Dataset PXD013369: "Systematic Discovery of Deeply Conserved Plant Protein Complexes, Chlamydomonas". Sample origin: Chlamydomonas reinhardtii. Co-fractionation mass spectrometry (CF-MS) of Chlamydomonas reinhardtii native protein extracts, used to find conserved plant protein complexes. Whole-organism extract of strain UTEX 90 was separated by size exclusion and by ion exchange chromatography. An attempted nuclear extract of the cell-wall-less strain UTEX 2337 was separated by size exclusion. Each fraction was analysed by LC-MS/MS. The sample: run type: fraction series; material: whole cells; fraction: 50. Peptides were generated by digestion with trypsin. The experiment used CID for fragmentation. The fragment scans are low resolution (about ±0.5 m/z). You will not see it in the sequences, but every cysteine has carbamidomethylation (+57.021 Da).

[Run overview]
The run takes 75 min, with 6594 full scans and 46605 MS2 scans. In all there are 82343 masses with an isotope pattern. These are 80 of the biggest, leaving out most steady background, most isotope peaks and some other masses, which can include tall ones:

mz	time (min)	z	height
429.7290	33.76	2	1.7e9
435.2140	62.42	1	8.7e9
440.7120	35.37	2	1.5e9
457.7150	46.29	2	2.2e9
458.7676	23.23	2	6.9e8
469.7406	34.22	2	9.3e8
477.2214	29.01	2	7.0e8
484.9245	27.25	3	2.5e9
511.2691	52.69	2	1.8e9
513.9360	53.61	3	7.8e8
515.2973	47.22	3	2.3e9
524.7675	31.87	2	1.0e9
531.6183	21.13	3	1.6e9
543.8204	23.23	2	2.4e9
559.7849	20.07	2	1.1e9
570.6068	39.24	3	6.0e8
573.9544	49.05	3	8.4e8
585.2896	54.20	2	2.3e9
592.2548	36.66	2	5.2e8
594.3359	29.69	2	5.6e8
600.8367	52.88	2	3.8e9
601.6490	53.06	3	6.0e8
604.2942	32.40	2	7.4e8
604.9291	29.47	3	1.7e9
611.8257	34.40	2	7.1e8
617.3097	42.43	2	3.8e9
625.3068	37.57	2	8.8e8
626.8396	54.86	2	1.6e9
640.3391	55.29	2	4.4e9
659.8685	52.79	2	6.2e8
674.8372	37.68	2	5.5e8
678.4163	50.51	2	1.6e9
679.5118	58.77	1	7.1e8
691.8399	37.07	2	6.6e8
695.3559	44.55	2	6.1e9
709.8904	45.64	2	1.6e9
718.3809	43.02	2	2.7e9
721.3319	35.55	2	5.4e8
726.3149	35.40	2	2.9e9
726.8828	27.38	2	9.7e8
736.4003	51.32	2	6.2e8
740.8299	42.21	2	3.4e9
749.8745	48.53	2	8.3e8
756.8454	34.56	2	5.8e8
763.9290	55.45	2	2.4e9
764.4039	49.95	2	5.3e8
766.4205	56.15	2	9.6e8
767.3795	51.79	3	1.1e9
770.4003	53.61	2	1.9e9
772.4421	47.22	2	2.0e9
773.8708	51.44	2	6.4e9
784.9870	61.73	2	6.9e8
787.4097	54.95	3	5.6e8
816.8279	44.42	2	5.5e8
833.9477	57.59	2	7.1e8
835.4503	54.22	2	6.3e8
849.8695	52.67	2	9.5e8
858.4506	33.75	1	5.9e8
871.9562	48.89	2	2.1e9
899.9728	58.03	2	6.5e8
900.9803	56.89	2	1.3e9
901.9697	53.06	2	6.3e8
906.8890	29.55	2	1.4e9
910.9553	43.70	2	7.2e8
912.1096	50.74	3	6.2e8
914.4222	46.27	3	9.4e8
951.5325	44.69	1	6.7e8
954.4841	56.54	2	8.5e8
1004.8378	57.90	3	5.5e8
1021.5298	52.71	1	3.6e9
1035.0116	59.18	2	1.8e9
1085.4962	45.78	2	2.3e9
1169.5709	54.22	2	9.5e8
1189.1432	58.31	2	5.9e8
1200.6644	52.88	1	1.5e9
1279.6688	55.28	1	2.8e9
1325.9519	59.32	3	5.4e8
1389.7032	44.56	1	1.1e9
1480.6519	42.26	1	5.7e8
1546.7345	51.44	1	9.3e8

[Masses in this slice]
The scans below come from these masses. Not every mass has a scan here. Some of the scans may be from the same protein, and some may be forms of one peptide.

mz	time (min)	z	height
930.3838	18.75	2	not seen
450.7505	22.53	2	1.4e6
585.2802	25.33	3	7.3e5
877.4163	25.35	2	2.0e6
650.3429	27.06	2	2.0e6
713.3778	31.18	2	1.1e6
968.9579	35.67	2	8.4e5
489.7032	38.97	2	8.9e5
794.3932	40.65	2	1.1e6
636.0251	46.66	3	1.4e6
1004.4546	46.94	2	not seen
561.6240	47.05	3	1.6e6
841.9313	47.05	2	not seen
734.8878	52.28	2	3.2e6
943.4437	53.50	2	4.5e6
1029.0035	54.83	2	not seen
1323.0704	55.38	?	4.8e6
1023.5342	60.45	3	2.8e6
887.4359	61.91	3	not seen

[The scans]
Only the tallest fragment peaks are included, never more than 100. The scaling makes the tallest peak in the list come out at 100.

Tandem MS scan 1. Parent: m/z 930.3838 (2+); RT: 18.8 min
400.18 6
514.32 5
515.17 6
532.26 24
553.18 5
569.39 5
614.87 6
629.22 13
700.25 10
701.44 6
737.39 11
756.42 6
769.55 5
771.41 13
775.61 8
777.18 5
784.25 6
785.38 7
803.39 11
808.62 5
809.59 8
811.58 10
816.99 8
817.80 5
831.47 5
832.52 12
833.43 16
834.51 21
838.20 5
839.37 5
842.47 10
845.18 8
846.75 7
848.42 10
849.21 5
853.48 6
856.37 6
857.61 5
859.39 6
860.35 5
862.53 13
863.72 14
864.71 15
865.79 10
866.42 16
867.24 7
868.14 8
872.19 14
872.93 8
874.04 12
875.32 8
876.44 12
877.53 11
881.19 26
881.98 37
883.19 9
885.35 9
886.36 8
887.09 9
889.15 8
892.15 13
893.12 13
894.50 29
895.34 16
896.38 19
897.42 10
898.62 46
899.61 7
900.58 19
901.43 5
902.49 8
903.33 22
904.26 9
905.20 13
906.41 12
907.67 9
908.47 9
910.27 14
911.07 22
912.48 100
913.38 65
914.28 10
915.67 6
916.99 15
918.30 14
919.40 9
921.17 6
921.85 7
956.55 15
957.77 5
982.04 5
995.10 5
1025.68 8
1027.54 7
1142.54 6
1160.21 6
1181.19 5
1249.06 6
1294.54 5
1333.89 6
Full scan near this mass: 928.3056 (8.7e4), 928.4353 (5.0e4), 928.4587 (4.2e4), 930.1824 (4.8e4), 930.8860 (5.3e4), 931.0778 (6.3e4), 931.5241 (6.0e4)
Fragment matches: 400.18 [y4], 515.17 [y5], 629.22 [y7], 771.41 [y9], 842.47 [y10], 956.55 [y12], 1027.54 [y13], 514.32 [y13^2], 833.43 [b8], 876.44 [a9], 700.25 [b7-H2O or y8]
Putative IDs:
* ATADDDEDAGGAAAGGDAGPR - almost certain
From: SKI-interacting protein SKIP SNW domain-containing protein (CHLRE_01g051100v5, A0A2K3E831)

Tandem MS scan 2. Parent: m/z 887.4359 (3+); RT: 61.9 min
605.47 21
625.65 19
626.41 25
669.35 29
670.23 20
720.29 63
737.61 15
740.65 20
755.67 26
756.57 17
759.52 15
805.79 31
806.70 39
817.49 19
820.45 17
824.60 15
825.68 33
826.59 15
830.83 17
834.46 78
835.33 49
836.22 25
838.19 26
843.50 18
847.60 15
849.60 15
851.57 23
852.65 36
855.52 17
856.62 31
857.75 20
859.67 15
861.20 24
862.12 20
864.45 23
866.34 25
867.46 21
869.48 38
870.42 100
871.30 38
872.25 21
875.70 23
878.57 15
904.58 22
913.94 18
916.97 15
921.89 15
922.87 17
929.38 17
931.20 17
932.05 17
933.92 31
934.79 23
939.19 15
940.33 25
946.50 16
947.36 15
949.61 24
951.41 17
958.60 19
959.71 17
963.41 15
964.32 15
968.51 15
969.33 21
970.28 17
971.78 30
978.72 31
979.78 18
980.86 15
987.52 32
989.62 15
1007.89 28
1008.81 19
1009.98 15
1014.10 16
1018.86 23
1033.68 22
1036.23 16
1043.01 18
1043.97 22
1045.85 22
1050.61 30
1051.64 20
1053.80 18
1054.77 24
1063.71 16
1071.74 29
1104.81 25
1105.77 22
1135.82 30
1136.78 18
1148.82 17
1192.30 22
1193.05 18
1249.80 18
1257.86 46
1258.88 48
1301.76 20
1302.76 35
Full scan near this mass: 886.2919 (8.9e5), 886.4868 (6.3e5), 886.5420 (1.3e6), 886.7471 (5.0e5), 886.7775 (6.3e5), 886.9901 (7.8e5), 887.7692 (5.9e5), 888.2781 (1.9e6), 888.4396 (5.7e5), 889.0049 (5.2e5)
Fragment matches: 820.45 [y7], 1050.61 [y9], 805.79 [b14^2], 978.72 [b17^2], 1071.74 [b19^2], 1135.82 [b20^2], 1192.30 [b21^2], 1257.86 [b22^2], 856.62 [y15^2 or b15^2], 949.61 [y8 or b8], 1051.64 [y9 iso1]
Putative IDs:
* HPLMEELVNDATFITEDSVQLMK - highly likely
From: Uncharacterized protein (CHLRE_08g365692v5, A0A2K3DGU2)

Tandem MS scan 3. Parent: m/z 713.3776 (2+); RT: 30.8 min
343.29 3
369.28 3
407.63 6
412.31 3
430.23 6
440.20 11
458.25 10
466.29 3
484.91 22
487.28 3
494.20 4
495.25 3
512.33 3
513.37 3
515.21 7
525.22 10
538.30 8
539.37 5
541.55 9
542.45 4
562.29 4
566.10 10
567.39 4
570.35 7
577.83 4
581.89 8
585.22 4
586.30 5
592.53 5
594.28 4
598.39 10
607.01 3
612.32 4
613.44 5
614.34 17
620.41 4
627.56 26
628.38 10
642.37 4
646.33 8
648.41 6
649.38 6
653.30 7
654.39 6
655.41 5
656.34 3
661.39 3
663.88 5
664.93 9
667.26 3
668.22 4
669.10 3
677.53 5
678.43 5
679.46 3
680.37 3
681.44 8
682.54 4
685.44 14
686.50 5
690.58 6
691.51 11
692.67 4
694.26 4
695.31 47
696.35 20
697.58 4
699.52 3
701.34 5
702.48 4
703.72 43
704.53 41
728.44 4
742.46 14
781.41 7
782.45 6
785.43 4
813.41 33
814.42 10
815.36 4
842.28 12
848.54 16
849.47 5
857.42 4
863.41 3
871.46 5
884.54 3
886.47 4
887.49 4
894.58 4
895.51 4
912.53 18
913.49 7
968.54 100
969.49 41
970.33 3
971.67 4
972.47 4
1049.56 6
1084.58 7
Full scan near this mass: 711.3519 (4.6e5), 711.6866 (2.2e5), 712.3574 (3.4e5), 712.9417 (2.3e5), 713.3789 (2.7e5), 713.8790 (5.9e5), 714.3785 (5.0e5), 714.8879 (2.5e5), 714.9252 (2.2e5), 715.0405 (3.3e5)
Fragment matches: 369.28 [y3], 466.29 [y4], 620.41 [y6], 871.46 [y9], 968.54 [y10], 484.91 [y10^2], 541.55 [y11^2], 458.25 [b5], 612.32 [b7], 440.20 [b5-H2O], 594.28 [b7-H2O], 691.51 [b8-H2O], 430.23 [a5], 692.67 [b8-H2O iso1], 969.49 [y10 iso1]
Putative IDs:
* AEGSLPGPPPGPPPR - almost certain
From: SKI-interacting protein SKIP SNW domain-containing protein (CHLRE_01g051100v5, A0A2K3E831)

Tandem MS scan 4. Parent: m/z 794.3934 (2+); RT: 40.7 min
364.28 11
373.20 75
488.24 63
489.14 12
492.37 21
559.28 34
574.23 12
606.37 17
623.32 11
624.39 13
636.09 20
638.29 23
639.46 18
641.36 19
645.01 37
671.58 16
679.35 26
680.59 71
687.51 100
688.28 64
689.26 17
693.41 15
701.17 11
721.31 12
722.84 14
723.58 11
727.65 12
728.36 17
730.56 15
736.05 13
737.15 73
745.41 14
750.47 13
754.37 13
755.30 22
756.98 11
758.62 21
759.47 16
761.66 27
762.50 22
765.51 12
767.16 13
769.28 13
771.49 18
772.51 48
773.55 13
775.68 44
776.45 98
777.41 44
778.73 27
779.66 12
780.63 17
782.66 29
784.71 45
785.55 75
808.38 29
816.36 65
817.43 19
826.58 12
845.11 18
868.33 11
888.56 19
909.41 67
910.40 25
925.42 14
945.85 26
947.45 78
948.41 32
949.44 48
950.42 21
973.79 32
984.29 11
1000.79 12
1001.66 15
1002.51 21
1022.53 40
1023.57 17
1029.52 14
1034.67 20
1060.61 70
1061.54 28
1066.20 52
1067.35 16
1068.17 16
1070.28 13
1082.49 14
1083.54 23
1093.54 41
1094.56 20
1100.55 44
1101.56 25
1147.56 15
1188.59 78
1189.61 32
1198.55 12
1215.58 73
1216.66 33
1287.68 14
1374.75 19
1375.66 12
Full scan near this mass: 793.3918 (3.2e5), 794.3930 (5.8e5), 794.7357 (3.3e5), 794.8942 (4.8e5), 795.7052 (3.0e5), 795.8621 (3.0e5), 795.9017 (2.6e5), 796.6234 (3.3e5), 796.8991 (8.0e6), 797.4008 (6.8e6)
Fragment matches: 373.20 [y3], 488.24 [y4], 559.28 [y5], 816.36 [y7], 947.45 [y8], 1060.61 [y9], 1188.59 [y10], 1287.68 [y11], 1374.75 [y12], 641.36 [b6], 772.51 [b7], 1029.52 [b9], 1100.55 [b10], 1215.58 [b11], 623.32 [b6-H2O], 624.39 [b6-NH3], 754.37 [b7-H2O], 1082.49 [b10-H2O], 1083.54 [b10-NH3], 1198.55 [b11-NH3], 785.55 [parent-H2O^2], 489.14 [y4 iso1], 773.55 [b7 iso1], 817.43 [y7 iso1], 948.41 [y8 iso1], 1061.54 [y9 iso1], 1101.56 [b10 iso1], 1189.61 [y10 iso1], 1216.66 [b11 iso1], 1375.66 [y12 iso1]
Putative IDs:
* VNSVQLMQEADPTR - almost certain
From: Uncharacterized protein (CHLRE_08g367300v5, A0A2K3DGY3)

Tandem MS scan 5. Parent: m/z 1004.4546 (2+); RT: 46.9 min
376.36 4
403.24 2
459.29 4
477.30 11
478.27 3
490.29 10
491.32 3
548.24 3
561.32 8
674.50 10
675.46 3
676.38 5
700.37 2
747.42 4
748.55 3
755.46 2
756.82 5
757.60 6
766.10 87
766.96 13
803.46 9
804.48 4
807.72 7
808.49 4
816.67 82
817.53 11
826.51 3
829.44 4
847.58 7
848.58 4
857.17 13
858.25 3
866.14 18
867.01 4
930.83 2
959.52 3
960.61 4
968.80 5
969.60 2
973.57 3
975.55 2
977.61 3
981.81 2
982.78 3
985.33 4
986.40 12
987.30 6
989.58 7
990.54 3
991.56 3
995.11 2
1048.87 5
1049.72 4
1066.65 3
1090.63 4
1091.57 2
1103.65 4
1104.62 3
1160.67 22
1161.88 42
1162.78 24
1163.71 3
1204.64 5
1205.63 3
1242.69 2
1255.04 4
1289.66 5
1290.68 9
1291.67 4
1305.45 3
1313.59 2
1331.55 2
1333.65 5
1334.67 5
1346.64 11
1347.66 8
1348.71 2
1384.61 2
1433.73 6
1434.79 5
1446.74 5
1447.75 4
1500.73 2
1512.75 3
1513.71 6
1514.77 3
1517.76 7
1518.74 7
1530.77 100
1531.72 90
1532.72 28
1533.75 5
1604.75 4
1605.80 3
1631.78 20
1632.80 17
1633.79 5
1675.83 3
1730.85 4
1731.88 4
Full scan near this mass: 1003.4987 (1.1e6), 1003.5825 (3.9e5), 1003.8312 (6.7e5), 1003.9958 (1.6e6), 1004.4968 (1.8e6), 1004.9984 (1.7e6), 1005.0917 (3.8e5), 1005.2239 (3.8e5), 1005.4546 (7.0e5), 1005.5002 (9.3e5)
Fragment matches: 548.24 [y6], 676.38 [y8], 747.42 [y9], 1090.63 [y12], 1290.68 [y14], 1331.55 [b16], 403.24 [y4-NH3], 1242.69 [b15-H2O], 1313.59 [b16-H2O], 561.32 [a8], 1091.57 [y12 iso1], 1291.67 [y14 iso1]
Putative IDs:
* GGMSAAGGGASLDDLAGAGAGMGR isolated at M+1 - about even
From: SKI-interacting protein SKIP SNW domain-containing protein (CHLRE_01g051100v5, A0A2K3E831), if the peptide is right

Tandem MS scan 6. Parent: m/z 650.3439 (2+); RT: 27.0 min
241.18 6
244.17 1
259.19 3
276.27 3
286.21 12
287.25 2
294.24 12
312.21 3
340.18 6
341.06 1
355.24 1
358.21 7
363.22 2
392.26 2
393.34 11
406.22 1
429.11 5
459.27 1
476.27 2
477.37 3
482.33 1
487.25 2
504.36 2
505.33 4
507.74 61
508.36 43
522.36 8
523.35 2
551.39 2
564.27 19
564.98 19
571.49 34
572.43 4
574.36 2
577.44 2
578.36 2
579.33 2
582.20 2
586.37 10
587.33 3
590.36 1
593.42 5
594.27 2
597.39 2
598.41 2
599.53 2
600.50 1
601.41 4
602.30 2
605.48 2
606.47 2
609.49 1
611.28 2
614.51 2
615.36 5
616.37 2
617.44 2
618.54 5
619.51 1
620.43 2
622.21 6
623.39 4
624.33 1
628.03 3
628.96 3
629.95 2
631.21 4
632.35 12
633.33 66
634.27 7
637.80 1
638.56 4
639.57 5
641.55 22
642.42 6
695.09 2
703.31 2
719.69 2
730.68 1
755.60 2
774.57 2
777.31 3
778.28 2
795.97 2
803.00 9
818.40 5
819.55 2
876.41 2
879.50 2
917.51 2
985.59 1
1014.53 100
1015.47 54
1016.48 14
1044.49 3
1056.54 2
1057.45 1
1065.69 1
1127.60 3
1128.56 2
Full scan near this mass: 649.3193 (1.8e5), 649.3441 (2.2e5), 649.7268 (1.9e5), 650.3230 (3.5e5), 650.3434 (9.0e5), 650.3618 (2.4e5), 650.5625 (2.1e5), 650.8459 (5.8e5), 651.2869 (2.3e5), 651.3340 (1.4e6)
Fragment matches: 487.25 [y5], 818.40 [y8], 1014.53 [y10], 507.74 [y10^2], 1127.60 [y11], 564.27 [y11^2], 286.21 [b3], 1056.54 [b11], 641.55 [parent-H2O^2], 819.55 [y8 iso1], 1015.47 [y10 iso1], 1057.45 [b11 iso1], 1128.56 [y11 iso1]
Putative IDs:
* TAIPVDESATAPK - almost certain
From: Uncharacterized protein (CHLRE_08g367300v5, A0A2K3DGY3)

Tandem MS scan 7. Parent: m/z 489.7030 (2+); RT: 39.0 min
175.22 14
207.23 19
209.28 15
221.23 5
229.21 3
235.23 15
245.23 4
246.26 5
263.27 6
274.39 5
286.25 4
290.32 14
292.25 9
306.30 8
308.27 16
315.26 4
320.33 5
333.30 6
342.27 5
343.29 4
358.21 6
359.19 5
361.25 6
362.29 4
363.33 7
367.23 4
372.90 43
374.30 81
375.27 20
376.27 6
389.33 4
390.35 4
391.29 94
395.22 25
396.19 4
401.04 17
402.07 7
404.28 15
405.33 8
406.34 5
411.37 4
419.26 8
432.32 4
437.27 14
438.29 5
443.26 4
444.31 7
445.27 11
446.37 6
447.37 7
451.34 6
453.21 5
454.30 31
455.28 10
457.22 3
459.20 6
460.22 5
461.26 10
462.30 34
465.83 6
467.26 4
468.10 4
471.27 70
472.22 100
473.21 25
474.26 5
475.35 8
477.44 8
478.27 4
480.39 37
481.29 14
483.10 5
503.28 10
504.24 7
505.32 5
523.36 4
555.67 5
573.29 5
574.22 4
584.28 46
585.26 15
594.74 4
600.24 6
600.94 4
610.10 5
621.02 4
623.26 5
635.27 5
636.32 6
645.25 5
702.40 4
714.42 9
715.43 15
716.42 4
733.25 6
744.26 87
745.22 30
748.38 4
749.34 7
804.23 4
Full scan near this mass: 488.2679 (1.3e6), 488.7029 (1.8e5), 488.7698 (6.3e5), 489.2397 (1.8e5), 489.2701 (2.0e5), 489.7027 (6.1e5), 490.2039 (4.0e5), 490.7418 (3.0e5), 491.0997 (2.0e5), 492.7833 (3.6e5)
Fragment matches: 175.22 [y1], 306.30 [y2], 437.27 [y3], 584.28 [y4], 744.26 [y5], 372.90 [y5^2], 454.30 [y6^2], 235.23 [b2], 395.22 [b3], 419.26 [y3-H2O], 207.23 [a2], 367.23 [a3], 396.19 [b3 iso1], 438.29 [y3 iso1], 585.26 [y4 iso1], 745.22 [y5 iso1]
Putative IDs:
* AYCFMMR - almost certain
From: Uncharacterized protein (CHLRE_08g365692v5, A0A2K3DGU2)

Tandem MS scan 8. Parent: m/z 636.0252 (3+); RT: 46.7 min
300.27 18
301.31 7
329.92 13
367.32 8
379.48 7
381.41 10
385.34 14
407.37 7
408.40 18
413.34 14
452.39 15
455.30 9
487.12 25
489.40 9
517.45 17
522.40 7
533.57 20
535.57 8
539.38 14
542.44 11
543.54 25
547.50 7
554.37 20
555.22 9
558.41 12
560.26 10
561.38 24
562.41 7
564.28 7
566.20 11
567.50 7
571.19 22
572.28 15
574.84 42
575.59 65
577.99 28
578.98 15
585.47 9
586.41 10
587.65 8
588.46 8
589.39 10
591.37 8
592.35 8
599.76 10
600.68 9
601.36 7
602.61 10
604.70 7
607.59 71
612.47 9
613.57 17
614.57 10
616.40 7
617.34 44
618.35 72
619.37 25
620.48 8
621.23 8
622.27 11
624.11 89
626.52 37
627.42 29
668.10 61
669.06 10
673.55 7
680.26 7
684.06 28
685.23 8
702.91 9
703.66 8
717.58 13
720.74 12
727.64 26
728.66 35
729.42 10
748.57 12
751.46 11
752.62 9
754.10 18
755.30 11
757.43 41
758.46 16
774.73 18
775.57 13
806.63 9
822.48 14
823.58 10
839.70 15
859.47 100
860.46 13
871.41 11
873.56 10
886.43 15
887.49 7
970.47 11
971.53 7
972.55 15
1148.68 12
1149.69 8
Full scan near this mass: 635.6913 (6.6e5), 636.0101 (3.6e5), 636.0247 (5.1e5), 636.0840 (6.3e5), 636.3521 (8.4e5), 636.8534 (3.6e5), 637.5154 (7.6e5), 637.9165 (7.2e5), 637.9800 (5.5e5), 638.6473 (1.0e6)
Fragment matches: 452.39 [y4], 539.38 [y5], 751.46 [y7], 822.48 [y8], 1148.68 [y12], 574.84 [y12^2], 624.11 [y13^2], 561.38 [b6], 329.92 [b7^2], 757.43 [b8], 379.48 [b8^2], 542.44 [b12^2], 577.99 [b13^2], 684.06 [b15^2], 727.64 [b16^2], 806.63 [b18^2], 522.40 [y5-NH3], 562.41 [b6 iso1], 758.46 [b8 iso1], 1149.69 [y12 iso1]
Putative IDs:
* HAAPIAPVPASAAIVSASFK isolated at M+1 - more likely than not
From: SKI-interacting protein SKIP SNW domain-containing protein (CHLRE_01g051100v5, A0A2K3E831), if the peptide is right

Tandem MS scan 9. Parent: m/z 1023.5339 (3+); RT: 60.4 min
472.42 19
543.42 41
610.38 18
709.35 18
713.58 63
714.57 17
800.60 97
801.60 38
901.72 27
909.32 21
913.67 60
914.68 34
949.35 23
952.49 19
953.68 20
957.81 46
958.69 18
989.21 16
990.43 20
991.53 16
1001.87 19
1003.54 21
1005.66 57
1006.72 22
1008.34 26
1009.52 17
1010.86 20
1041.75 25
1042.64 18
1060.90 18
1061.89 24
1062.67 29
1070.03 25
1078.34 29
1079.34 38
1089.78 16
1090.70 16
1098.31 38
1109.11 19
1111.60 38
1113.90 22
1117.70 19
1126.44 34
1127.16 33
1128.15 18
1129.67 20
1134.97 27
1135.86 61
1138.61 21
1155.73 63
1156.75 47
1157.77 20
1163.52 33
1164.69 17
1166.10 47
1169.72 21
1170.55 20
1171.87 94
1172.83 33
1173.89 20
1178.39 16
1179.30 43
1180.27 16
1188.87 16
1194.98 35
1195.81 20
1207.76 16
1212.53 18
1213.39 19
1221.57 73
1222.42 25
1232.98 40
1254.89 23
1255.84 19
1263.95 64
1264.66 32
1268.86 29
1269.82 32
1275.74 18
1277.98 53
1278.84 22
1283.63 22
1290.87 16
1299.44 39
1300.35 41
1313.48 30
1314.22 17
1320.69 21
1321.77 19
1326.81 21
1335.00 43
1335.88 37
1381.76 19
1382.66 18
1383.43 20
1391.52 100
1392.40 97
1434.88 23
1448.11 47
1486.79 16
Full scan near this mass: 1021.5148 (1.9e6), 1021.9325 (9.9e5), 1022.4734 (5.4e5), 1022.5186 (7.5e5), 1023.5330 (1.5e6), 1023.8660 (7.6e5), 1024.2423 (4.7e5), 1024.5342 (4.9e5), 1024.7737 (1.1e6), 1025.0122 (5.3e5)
Fragment matches: 472.42 [y4], 543.42 [y5], 713.58 [y7], 800.60 [y8], 913.67 [y9], 1041.75 [y10], 1155.73 [y11], 1268.86 [y12], 953.68 [y18^2], 1098.31 [y21^2], 1171.87 [y22^2], 1221.57 [y23^2], 1277.98 [y24^2], 1313.48 [y25^2], 1434.88 [y28^2], 1163.52 [b12], 1486.79 [b15], 957.81 [b19^2], 1263.95 [b25^2], 1299.44 [b26^2], 1335.00 [b27^2], 1391.52 [b28^2], 1448.11 [b29^2], 610.38 [b7-H2O], 1381.76 [b14-H2O], 714.57 [y7 iso1], 801.60 [y8 iso1], 914.68 [y9 iso1], 1042.64 [y10 iso1], 1156.75 [y11 iso1], 1164.69 [b12 iso1], 1382.66 [b14-H2O iso1]
Putative IDs:
* EAGGEALVFSAMHVSGEQLNQLSGIAAILR - almost certain
From: Protein pelota homolog (CHLRE_09g388615v5, A0A2K3DDX8)

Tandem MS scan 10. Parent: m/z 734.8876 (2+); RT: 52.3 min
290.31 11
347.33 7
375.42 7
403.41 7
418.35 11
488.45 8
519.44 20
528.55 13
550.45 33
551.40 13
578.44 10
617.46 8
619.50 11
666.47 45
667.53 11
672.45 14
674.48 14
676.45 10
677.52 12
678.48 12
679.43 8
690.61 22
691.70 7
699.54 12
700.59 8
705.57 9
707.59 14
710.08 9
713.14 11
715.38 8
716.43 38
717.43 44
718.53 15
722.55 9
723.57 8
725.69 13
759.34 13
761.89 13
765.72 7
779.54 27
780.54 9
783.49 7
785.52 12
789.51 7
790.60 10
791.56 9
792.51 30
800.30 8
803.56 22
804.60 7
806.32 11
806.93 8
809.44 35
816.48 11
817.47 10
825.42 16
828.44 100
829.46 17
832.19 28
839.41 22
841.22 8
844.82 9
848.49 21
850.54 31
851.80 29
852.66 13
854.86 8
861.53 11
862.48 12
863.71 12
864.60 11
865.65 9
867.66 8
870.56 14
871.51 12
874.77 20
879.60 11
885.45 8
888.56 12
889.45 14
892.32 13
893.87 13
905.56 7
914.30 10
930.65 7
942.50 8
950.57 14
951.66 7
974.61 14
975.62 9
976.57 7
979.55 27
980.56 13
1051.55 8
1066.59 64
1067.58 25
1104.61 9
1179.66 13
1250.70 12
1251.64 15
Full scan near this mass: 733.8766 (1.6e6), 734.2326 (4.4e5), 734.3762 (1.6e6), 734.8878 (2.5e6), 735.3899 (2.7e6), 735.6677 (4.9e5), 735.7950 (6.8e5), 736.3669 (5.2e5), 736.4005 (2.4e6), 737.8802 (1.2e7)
Fragment matches: 347.33 [y3], 418.35 [y4], 519.44 [y5], 666.47 [y6], 779.54 [y7], 850.54 [y8], 979.55 [y9], 1066.59 [y10], 1179.66 [y11], 1250.70 [y12], 290.31 [b3], 403.41 [b4], 619.50 [b6], 803.56 [b8], 950.57 [b9], 1051.55 [b10], 1251.64 [b12], 672.45 [b7-H2O], 785.52 [b8-H2O], 375.42 [a4], 667.53 [y6 iso1], 780.54 [y7 iso1], 804.60 [b8 iso1], 951.66 [b9 iso1], 980.56 [y9 iso1], 1067.58 [y10 iso1]
Putative IDs:
* FAALSEALFTAEAK - almost certain
From: SKI-interacting protein SKIP SNW domain-containing protein (CHLRE_01g051100v5, A0A2K3E831)

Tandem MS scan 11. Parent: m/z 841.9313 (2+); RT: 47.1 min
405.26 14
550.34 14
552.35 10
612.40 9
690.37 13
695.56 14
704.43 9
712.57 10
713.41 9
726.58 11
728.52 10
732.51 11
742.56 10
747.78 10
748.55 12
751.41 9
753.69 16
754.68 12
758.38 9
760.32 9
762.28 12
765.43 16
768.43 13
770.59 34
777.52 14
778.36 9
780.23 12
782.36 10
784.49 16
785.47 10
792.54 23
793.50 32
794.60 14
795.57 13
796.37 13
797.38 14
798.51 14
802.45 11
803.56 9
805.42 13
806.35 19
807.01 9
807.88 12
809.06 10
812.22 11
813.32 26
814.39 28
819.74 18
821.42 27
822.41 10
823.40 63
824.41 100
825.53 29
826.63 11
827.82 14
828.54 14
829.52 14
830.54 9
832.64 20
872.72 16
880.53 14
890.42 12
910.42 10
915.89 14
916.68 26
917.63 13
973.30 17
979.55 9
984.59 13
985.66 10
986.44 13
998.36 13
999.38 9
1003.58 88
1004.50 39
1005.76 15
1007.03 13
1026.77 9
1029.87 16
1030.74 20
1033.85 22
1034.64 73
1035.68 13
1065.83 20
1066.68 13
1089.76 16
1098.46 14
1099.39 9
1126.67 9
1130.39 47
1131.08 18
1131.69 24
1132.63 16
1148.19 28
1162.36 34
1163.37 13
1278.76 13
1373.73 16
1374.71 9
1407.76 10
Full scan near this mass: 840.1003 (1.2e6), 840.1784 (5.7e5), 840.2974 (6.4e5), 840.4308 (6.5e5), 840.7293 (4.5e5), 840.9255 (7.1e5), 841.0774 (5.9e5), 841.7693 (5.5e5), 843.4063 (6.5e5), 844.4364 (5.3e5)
Fragment matches: 793.50 [y6], 1003.58 [y8], 1131.69 [y9], 1278.76 [y10], 1407.76 [y11], 405.26 [b3], 552.35 [b4], 777.52 [b6], 890.42 [b7], 1373.73 [b11], 794.60 [y6 iso1], 1004.50 [y8 iso1], 1132.63 [y9 iso1], 1374.71 [b11 iso1]
Putative IDs:
* FQEFKPLPAWEYK - highly likely
From: Uncharacterized protein (CHLRE_08g365692v5, A0A2K3DGU2)

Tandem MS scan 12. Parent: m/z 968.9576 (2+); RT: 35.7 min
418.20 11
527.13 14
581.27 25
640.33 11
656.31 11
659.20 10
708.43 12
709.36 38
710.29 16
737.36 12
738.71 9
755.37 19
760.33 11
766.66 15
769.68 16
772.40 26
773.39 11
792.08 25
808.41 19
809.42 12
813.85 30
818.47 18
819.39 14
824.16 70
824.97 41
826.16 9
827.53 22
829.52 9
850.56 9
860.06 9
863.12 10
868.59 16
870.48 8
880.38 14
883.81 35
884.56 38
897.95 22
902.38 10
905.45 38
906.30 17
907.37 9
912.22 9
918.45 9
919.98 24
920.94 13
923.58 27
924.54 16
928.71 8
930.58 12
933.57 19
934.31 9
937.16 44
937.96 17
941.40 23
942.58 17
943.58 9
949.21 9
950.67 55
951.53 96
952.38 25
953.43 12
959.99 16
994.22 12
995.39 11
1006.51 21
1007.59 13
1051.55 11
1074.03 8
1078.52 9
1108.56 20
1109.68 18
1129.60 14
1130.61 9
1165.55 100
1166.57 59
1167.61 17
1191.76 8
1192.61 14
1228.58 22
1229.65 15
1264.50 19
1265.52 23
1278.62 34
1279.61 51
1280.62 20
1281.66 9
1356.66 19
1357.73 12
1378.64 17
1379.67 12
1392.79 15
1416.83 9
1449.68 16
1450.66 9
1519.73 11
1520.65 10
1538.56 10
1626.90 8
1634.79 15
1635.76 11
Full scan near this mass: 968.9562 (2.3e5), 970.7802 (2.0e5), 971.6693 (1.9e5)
Fragment matches: 418.20 [y3], 581.27 [y4], 709.36 [y5], 808.41 [y6], 1051.55 [y9], 1108.56 [y10], 1165.55 [y11], 1264.50 [y12], 1378.64 [y13], 1449.68 [y14], 827.53 [y16^2], 883.81 [y17^2], 772.40 [b8], 1129.60 [b13], 1228.58 [b14], 1356.66 [b15], 1519.73 [b16], 1634.79 [b17], 656.31 [b7-NH3], 755.37 [b8-NH3], 959.99 [parent-H2O^2], 710.29 [y5 iso1], 773.39 [b8 iso1], 809.42 [y6 iso1], 1109.68 [y10 iso1], 1130.61 [b13 iso1], 1166.57 [y11 iso1], 1229.65 [b14 iso1], 1357.73 [b15 iso1], 1379.67 [y13 iso1], 1450.66 [y14 iso1], 1520.65 [b16 iso1]
Putative IDs:
* VALGM(ox)ANVGGGGEVQYDQR - highly likely
From: SKI-interacting protein SKIP SNW domain-containing protein (CHLRE_01g051100v5, A0A2K3E831)

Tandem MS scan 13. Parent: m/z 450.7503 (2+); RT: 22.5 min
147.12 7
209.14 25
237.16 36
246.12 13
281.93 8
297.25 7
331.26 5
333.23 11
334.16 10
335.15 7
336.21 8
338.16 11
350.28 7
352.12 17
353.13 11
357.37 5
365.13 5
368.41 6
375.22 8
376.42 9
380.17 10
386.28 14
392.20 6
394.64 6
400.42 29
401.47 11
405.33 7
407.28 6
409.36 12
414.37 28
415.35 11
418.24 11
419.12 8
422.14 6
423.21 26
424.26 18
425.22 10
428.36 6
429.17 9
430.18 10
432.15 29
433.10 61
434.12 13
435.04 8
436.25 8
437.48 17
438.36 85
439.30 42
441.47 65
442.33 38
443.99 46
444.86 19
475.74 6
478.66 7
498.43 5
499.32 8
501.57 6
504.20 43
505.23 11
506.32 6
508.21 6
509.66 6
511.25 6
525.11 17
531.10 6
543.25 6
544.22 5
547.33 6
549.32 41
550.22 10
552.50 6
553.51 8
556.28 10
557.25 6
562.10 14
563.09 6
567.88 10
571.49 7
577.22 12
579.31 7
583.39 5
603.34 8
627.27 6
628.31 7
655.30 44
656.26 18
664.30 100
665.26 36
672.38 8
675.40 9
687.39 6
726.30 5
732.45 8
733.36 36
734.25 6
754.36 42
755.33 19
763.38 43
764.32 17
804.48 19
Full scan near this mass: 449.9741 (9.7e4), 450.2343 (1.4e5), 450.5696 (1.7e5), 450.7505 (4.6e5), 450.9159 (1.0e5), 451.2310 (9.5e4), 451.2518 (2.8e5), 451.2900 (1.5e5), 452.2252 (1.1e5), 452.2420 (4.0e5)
Fragment matches: 147.12 [y1], 246.12 [y2], 549.32 [y5], 664.30 [y6], 763.38 [y7], 237.16 [b2], 352.12 [b3], 499.32 [b4], 556.28 [b5], 655.30 [b6], 754.36 [b7], 209.14 [a2], 627.27 [a6], 441.47 [parent-H2O^2], 550.22 [y5 iso1], 656.26 [b6 iso1], 665.26 [y6 iso1], 755.33 [b7 iso1], 764.32 [y7 iso1]
Putative IDs:
* HVDFGVVK - highly likely
From: Protein pelota homolog (CHLRE_09g388615v5, A0A2K3DDX8)

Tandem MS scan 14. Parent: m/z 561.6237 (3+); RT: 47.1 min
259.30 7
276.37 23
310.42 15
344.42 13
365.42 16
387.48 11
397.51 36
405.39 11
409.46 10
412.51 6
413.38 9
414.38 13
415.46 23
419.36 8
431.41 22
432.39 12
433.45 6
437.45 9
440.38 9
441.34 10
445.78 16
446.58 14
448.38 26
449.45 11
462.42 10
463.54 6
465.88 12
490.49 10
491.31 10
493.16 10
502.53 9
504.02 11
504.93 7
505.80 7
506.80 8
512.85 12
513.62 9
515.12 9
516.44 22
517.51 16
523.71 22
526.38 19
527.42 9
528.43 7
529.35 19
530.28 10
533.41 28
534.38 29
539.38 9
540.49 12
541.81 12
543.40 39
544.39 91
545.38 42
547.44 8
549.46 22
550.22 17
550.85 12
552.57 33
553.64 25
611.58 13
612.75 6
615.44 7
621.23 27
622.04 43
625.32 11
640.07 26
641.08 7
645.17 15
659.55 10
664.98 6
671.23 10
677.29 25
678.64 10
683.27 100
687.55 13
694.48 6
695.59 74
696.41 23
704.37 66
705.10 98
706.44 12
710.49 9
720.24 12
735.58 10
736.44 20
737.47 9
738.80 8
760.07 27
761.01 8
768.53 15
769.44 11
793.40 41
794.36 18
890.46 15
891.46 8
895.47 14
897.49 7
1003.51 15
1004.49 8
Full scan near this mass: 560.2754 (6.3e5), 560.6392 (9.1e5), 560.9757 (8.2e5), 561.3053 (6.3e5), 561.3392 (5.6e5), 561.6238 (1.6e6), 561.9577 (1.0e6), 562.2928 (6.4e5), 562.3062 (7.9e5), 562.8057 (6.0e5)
The same neutral mass as scan 11, in a different charge state and at about the same time. Recurring here: scan 11's b3, b4, b7, y6 and y8.
Fragment matches: 310.42 [y2], 625.32 [y4], 793.40 [y6], 397.51 [y6^2], 1003.51 [y8], 502.53 [y8^2], 640.07 [y10^2], 704.37 [y11^2], 768.53 [y12^2], 276.37 [b2], 405.39 [b3], 552.57 [b4], 890.46 [b7], 687.55 [b11^2], 259.30 [b2-NH3], 534.38 [b4-H2O], 794.36 [y6 iso1], 891.46 [b7 iso1], 1004.49 [y8 iso1]
Putative IDs:
* FQEFKPLPAWEYK - almost certain
From: Uncharacterized protein (CHLRE_08g365692v5, A0A2K3DGU2)

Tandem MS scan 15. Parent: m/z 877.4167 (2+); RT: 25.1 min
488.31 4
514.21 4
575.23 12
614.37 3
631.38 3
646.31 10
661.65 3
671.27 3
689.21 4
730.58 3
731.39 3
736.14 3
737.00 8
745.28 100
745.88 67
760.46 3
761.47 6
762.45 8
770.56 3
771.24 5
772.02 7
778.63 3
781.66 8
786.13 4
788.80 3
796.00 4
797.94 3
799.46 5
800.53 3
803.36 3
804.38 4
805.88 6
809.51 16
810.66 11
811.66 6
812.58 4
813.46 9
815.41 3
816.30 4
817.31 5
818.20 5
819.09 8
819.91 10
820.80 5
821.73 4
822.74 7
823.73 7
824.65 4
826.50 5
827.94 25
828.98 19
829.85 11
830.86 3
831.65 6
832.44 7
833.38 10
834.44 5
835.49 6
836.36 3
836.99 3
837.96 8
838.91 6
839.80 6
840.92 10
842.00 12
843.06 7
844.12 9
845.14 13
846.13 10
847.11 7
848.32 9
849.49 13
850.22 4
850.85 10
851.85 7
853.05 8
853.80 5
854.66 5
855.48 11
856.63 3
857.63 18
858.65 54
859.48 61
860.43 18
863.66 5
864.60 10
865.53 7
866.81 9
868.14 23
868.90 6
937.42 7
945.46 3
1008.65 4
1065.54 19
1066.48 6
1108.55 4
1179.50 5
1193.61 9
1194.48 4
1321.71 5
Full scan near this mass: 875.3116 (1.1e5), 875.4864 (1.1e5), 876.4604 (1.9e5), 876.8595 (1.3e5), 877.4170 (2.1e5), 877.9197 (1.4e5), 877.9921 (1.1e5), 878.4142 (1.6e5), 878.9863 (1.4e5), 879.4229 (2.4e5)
Fragment matches: 488.31 [y5], 575.23 [y6], 646.31 [y7], 809.51 [y8], 937.42 [y9], 1065.54 [y11], 1193.61 [y12], 1321.71 [y13], 745.28 [y15^2], 817.31 [b8], 945.46 [b9], 1108.55 [b10], 1179.50 [b11], 671.27 [b6-H2O], 1066.48 [y11 iso1], 1194.48 [y12 iso1]
Putative IDs:
* YTPAQQGAQYASGAGQR - almost certain
From: SKI-interacting protein SKIP SNW domain-containing protein (CHLRE_01g051100v5, A0A2K3E831)

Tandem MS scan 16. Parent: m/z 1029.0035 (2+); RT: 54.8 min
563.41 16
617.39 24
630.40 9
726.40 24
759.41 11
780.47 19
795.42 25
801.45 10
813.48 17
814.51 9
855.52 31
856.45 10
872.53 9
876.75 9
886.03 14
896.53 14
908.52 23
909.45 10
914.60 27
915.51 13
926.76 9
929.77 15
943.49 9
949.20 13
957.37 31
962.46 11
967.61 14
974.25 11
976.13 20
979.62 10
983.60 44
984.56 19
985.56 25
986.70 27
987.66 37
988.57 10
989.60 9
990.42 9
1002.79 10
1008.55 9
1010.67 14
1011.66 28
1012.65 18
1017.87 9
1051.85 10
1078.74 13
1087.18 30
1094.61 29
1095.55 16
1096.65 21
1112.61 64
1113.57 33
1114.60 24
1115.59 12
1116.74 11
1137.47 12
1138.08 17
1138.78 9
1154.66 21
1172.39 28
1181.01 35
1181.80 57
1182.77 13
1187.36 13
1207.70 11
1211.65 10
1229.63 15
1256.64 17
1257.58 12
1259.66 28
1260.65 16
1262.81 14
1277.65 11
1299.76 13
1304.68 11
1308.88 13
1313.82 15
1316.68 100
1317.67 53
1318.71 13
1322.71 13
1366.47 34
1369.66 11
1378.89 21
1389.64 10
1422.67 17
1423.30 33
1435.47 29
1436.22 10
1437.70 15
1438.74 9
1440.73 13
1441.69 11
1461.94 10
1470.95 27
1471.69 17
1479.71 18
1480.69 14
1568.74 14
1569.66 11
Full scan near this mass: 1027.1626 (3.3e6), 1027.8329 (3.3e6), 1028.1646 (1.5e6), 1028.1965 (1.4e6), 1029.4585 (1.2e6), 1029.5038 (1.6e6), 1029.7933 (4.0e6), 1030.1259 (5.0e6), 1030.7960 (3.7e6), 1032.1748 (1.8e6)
Fragment matches: 617.39 [y6], 780.47 [y7], 908.52 [y8], 1094.61 [y10], 1207.70 [y11], 1322.71 [y12], 1437.70 [y13], 1568.74 [y14], 1277.65 [b11], 1440.73 [b12], 1259.66 [b11-H2O], 1422.67 [b12-H2O], 1479.71 [b13-H2O], 909.45 [y8 iso1], 1095.55 [y10 iso1], 1260.65 [b11-H2O iso1], 1438.74 [y13 iso1], 1441.69 [b12 iso1], 1569.66 [y14 iso1]
Putative IDs:
* LYLVMDDLADQYGNGTLR - highly likely
From: Uncharacterized protein (CHLRE_08g365692v5, A0A2K3DGU2)

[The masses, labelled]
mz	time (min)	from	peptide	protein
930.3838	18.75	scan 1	ATADDDEDAGGAAAGGDAGPR	SKI-interacting protein SKIP SNW domain-containing protein (A0A2K3E831)
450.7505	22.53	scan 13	HVDFGVVK	Protein pelota homolog (A0A2K3DDX8)
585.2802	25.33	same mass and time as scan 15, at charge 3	YTPAQQGAQYASGAGQR	SKI-interacting protein SKIP SNW domain-containing protein (A0A2K3E831)
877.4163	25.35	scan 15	YTPAQQGAQYASGAGQR	SKI-interacting protein SKIP SNW domain-containing protein (A0A2K3E831)
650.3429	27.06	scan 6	TAIPVDESATAPK	Uncharacterized protein (A0A2K3DGY3)
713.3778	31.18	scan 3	AEGSLPGPPPGPPPR	SKI-interacting protein SKIP SNW domain-containing protein (A0A2K3E831)
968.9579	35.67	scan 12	VALGM(ox)ANVGGGGEVQYDQR	SKI-interacting protein SKIP SNW domain-containing protein (A0A2K3E831)
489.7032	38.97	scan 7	AYCFMMR	Uncharacterized protein (A0A2K3DGU2)
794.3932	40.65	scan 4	VNSVQLMQEADPTR	Uncharacterized protein (A0A2K3DGY3)
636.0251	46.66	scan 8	HAAPIAPVPASAAIVSASFK isolated at M+1 (uncertain)	SKI-interacting protein SKIP SNW domain-containing protein (A0A2K3E831), if the peptide is right
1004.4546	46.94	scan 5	GGMSAAGGGASLDDLAGAGAGMGR isolated at M+1 (only a guess)	SKI-interacting protein SKIP SNW domain-containing protein (A0A2K3E831), if the peptide is right
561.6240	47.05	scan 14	FQEFKPLPAWEYK	Uncharacterized protein (A0A2K3DGU2)
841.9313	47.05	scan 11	FQEFKPLPAWEYK	Uncharacterized protein (A0A2K3DGU2)
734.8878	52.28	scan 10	FAALSEALFTAEAK	SKI-interacting protein SKIP SNW domain-containing protein (A0A2K3E831)
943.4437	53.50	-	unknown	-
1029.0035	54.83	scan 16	LYLVMDDLADQYGNGTLR	Uncharacterized protein (A0A2K3DGU2)
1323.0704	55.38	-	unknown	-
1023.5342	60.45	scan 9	EAGGEALVFSAMHVSGEQLNQLSGIAAILR	Protein pelota homolog (A0A2K3DDX8)
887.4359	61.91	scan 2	HPLMEELVNDATFITEDSVQLMK	Uncharacterized protein (A0A2K3DGU2)

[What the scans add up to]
- Scans 1, 3, 10, 12 and 15: 5 peptides of SKI-interacting protein SKIP SNW domain-containing protein (CHLRE_01g051100v5, A0A2K3E831). These scans cover residues 173-189, 277-290, 351-365, 503-521 and 560-580 of its 684 residues. Scans 5 and 8 may belong here too.
- Scans 2, 7, 11, 14 and 16: 4 peptides of Uncharacterized protein (CHLRE_08g365692v5, A0A2K3DGU2). These scans cover residues 55-77, 97-103, 115-132 and 375-387 of its 490 residues.
- Scans 4 and 6: 2 peptides of Uncharacterized protein (CHLRE_08g367300v5, A0A2K3DGY3). These scans cover residues 230-243 and 653-665 of its 837 residues.
- Scans 9 and 13: 2 peptides of Protein pelota homolog (CHLRE_09g388615v5, A0A2K3DDX8). These scans cover residues 180-187 and 322-351 of its 366 residues.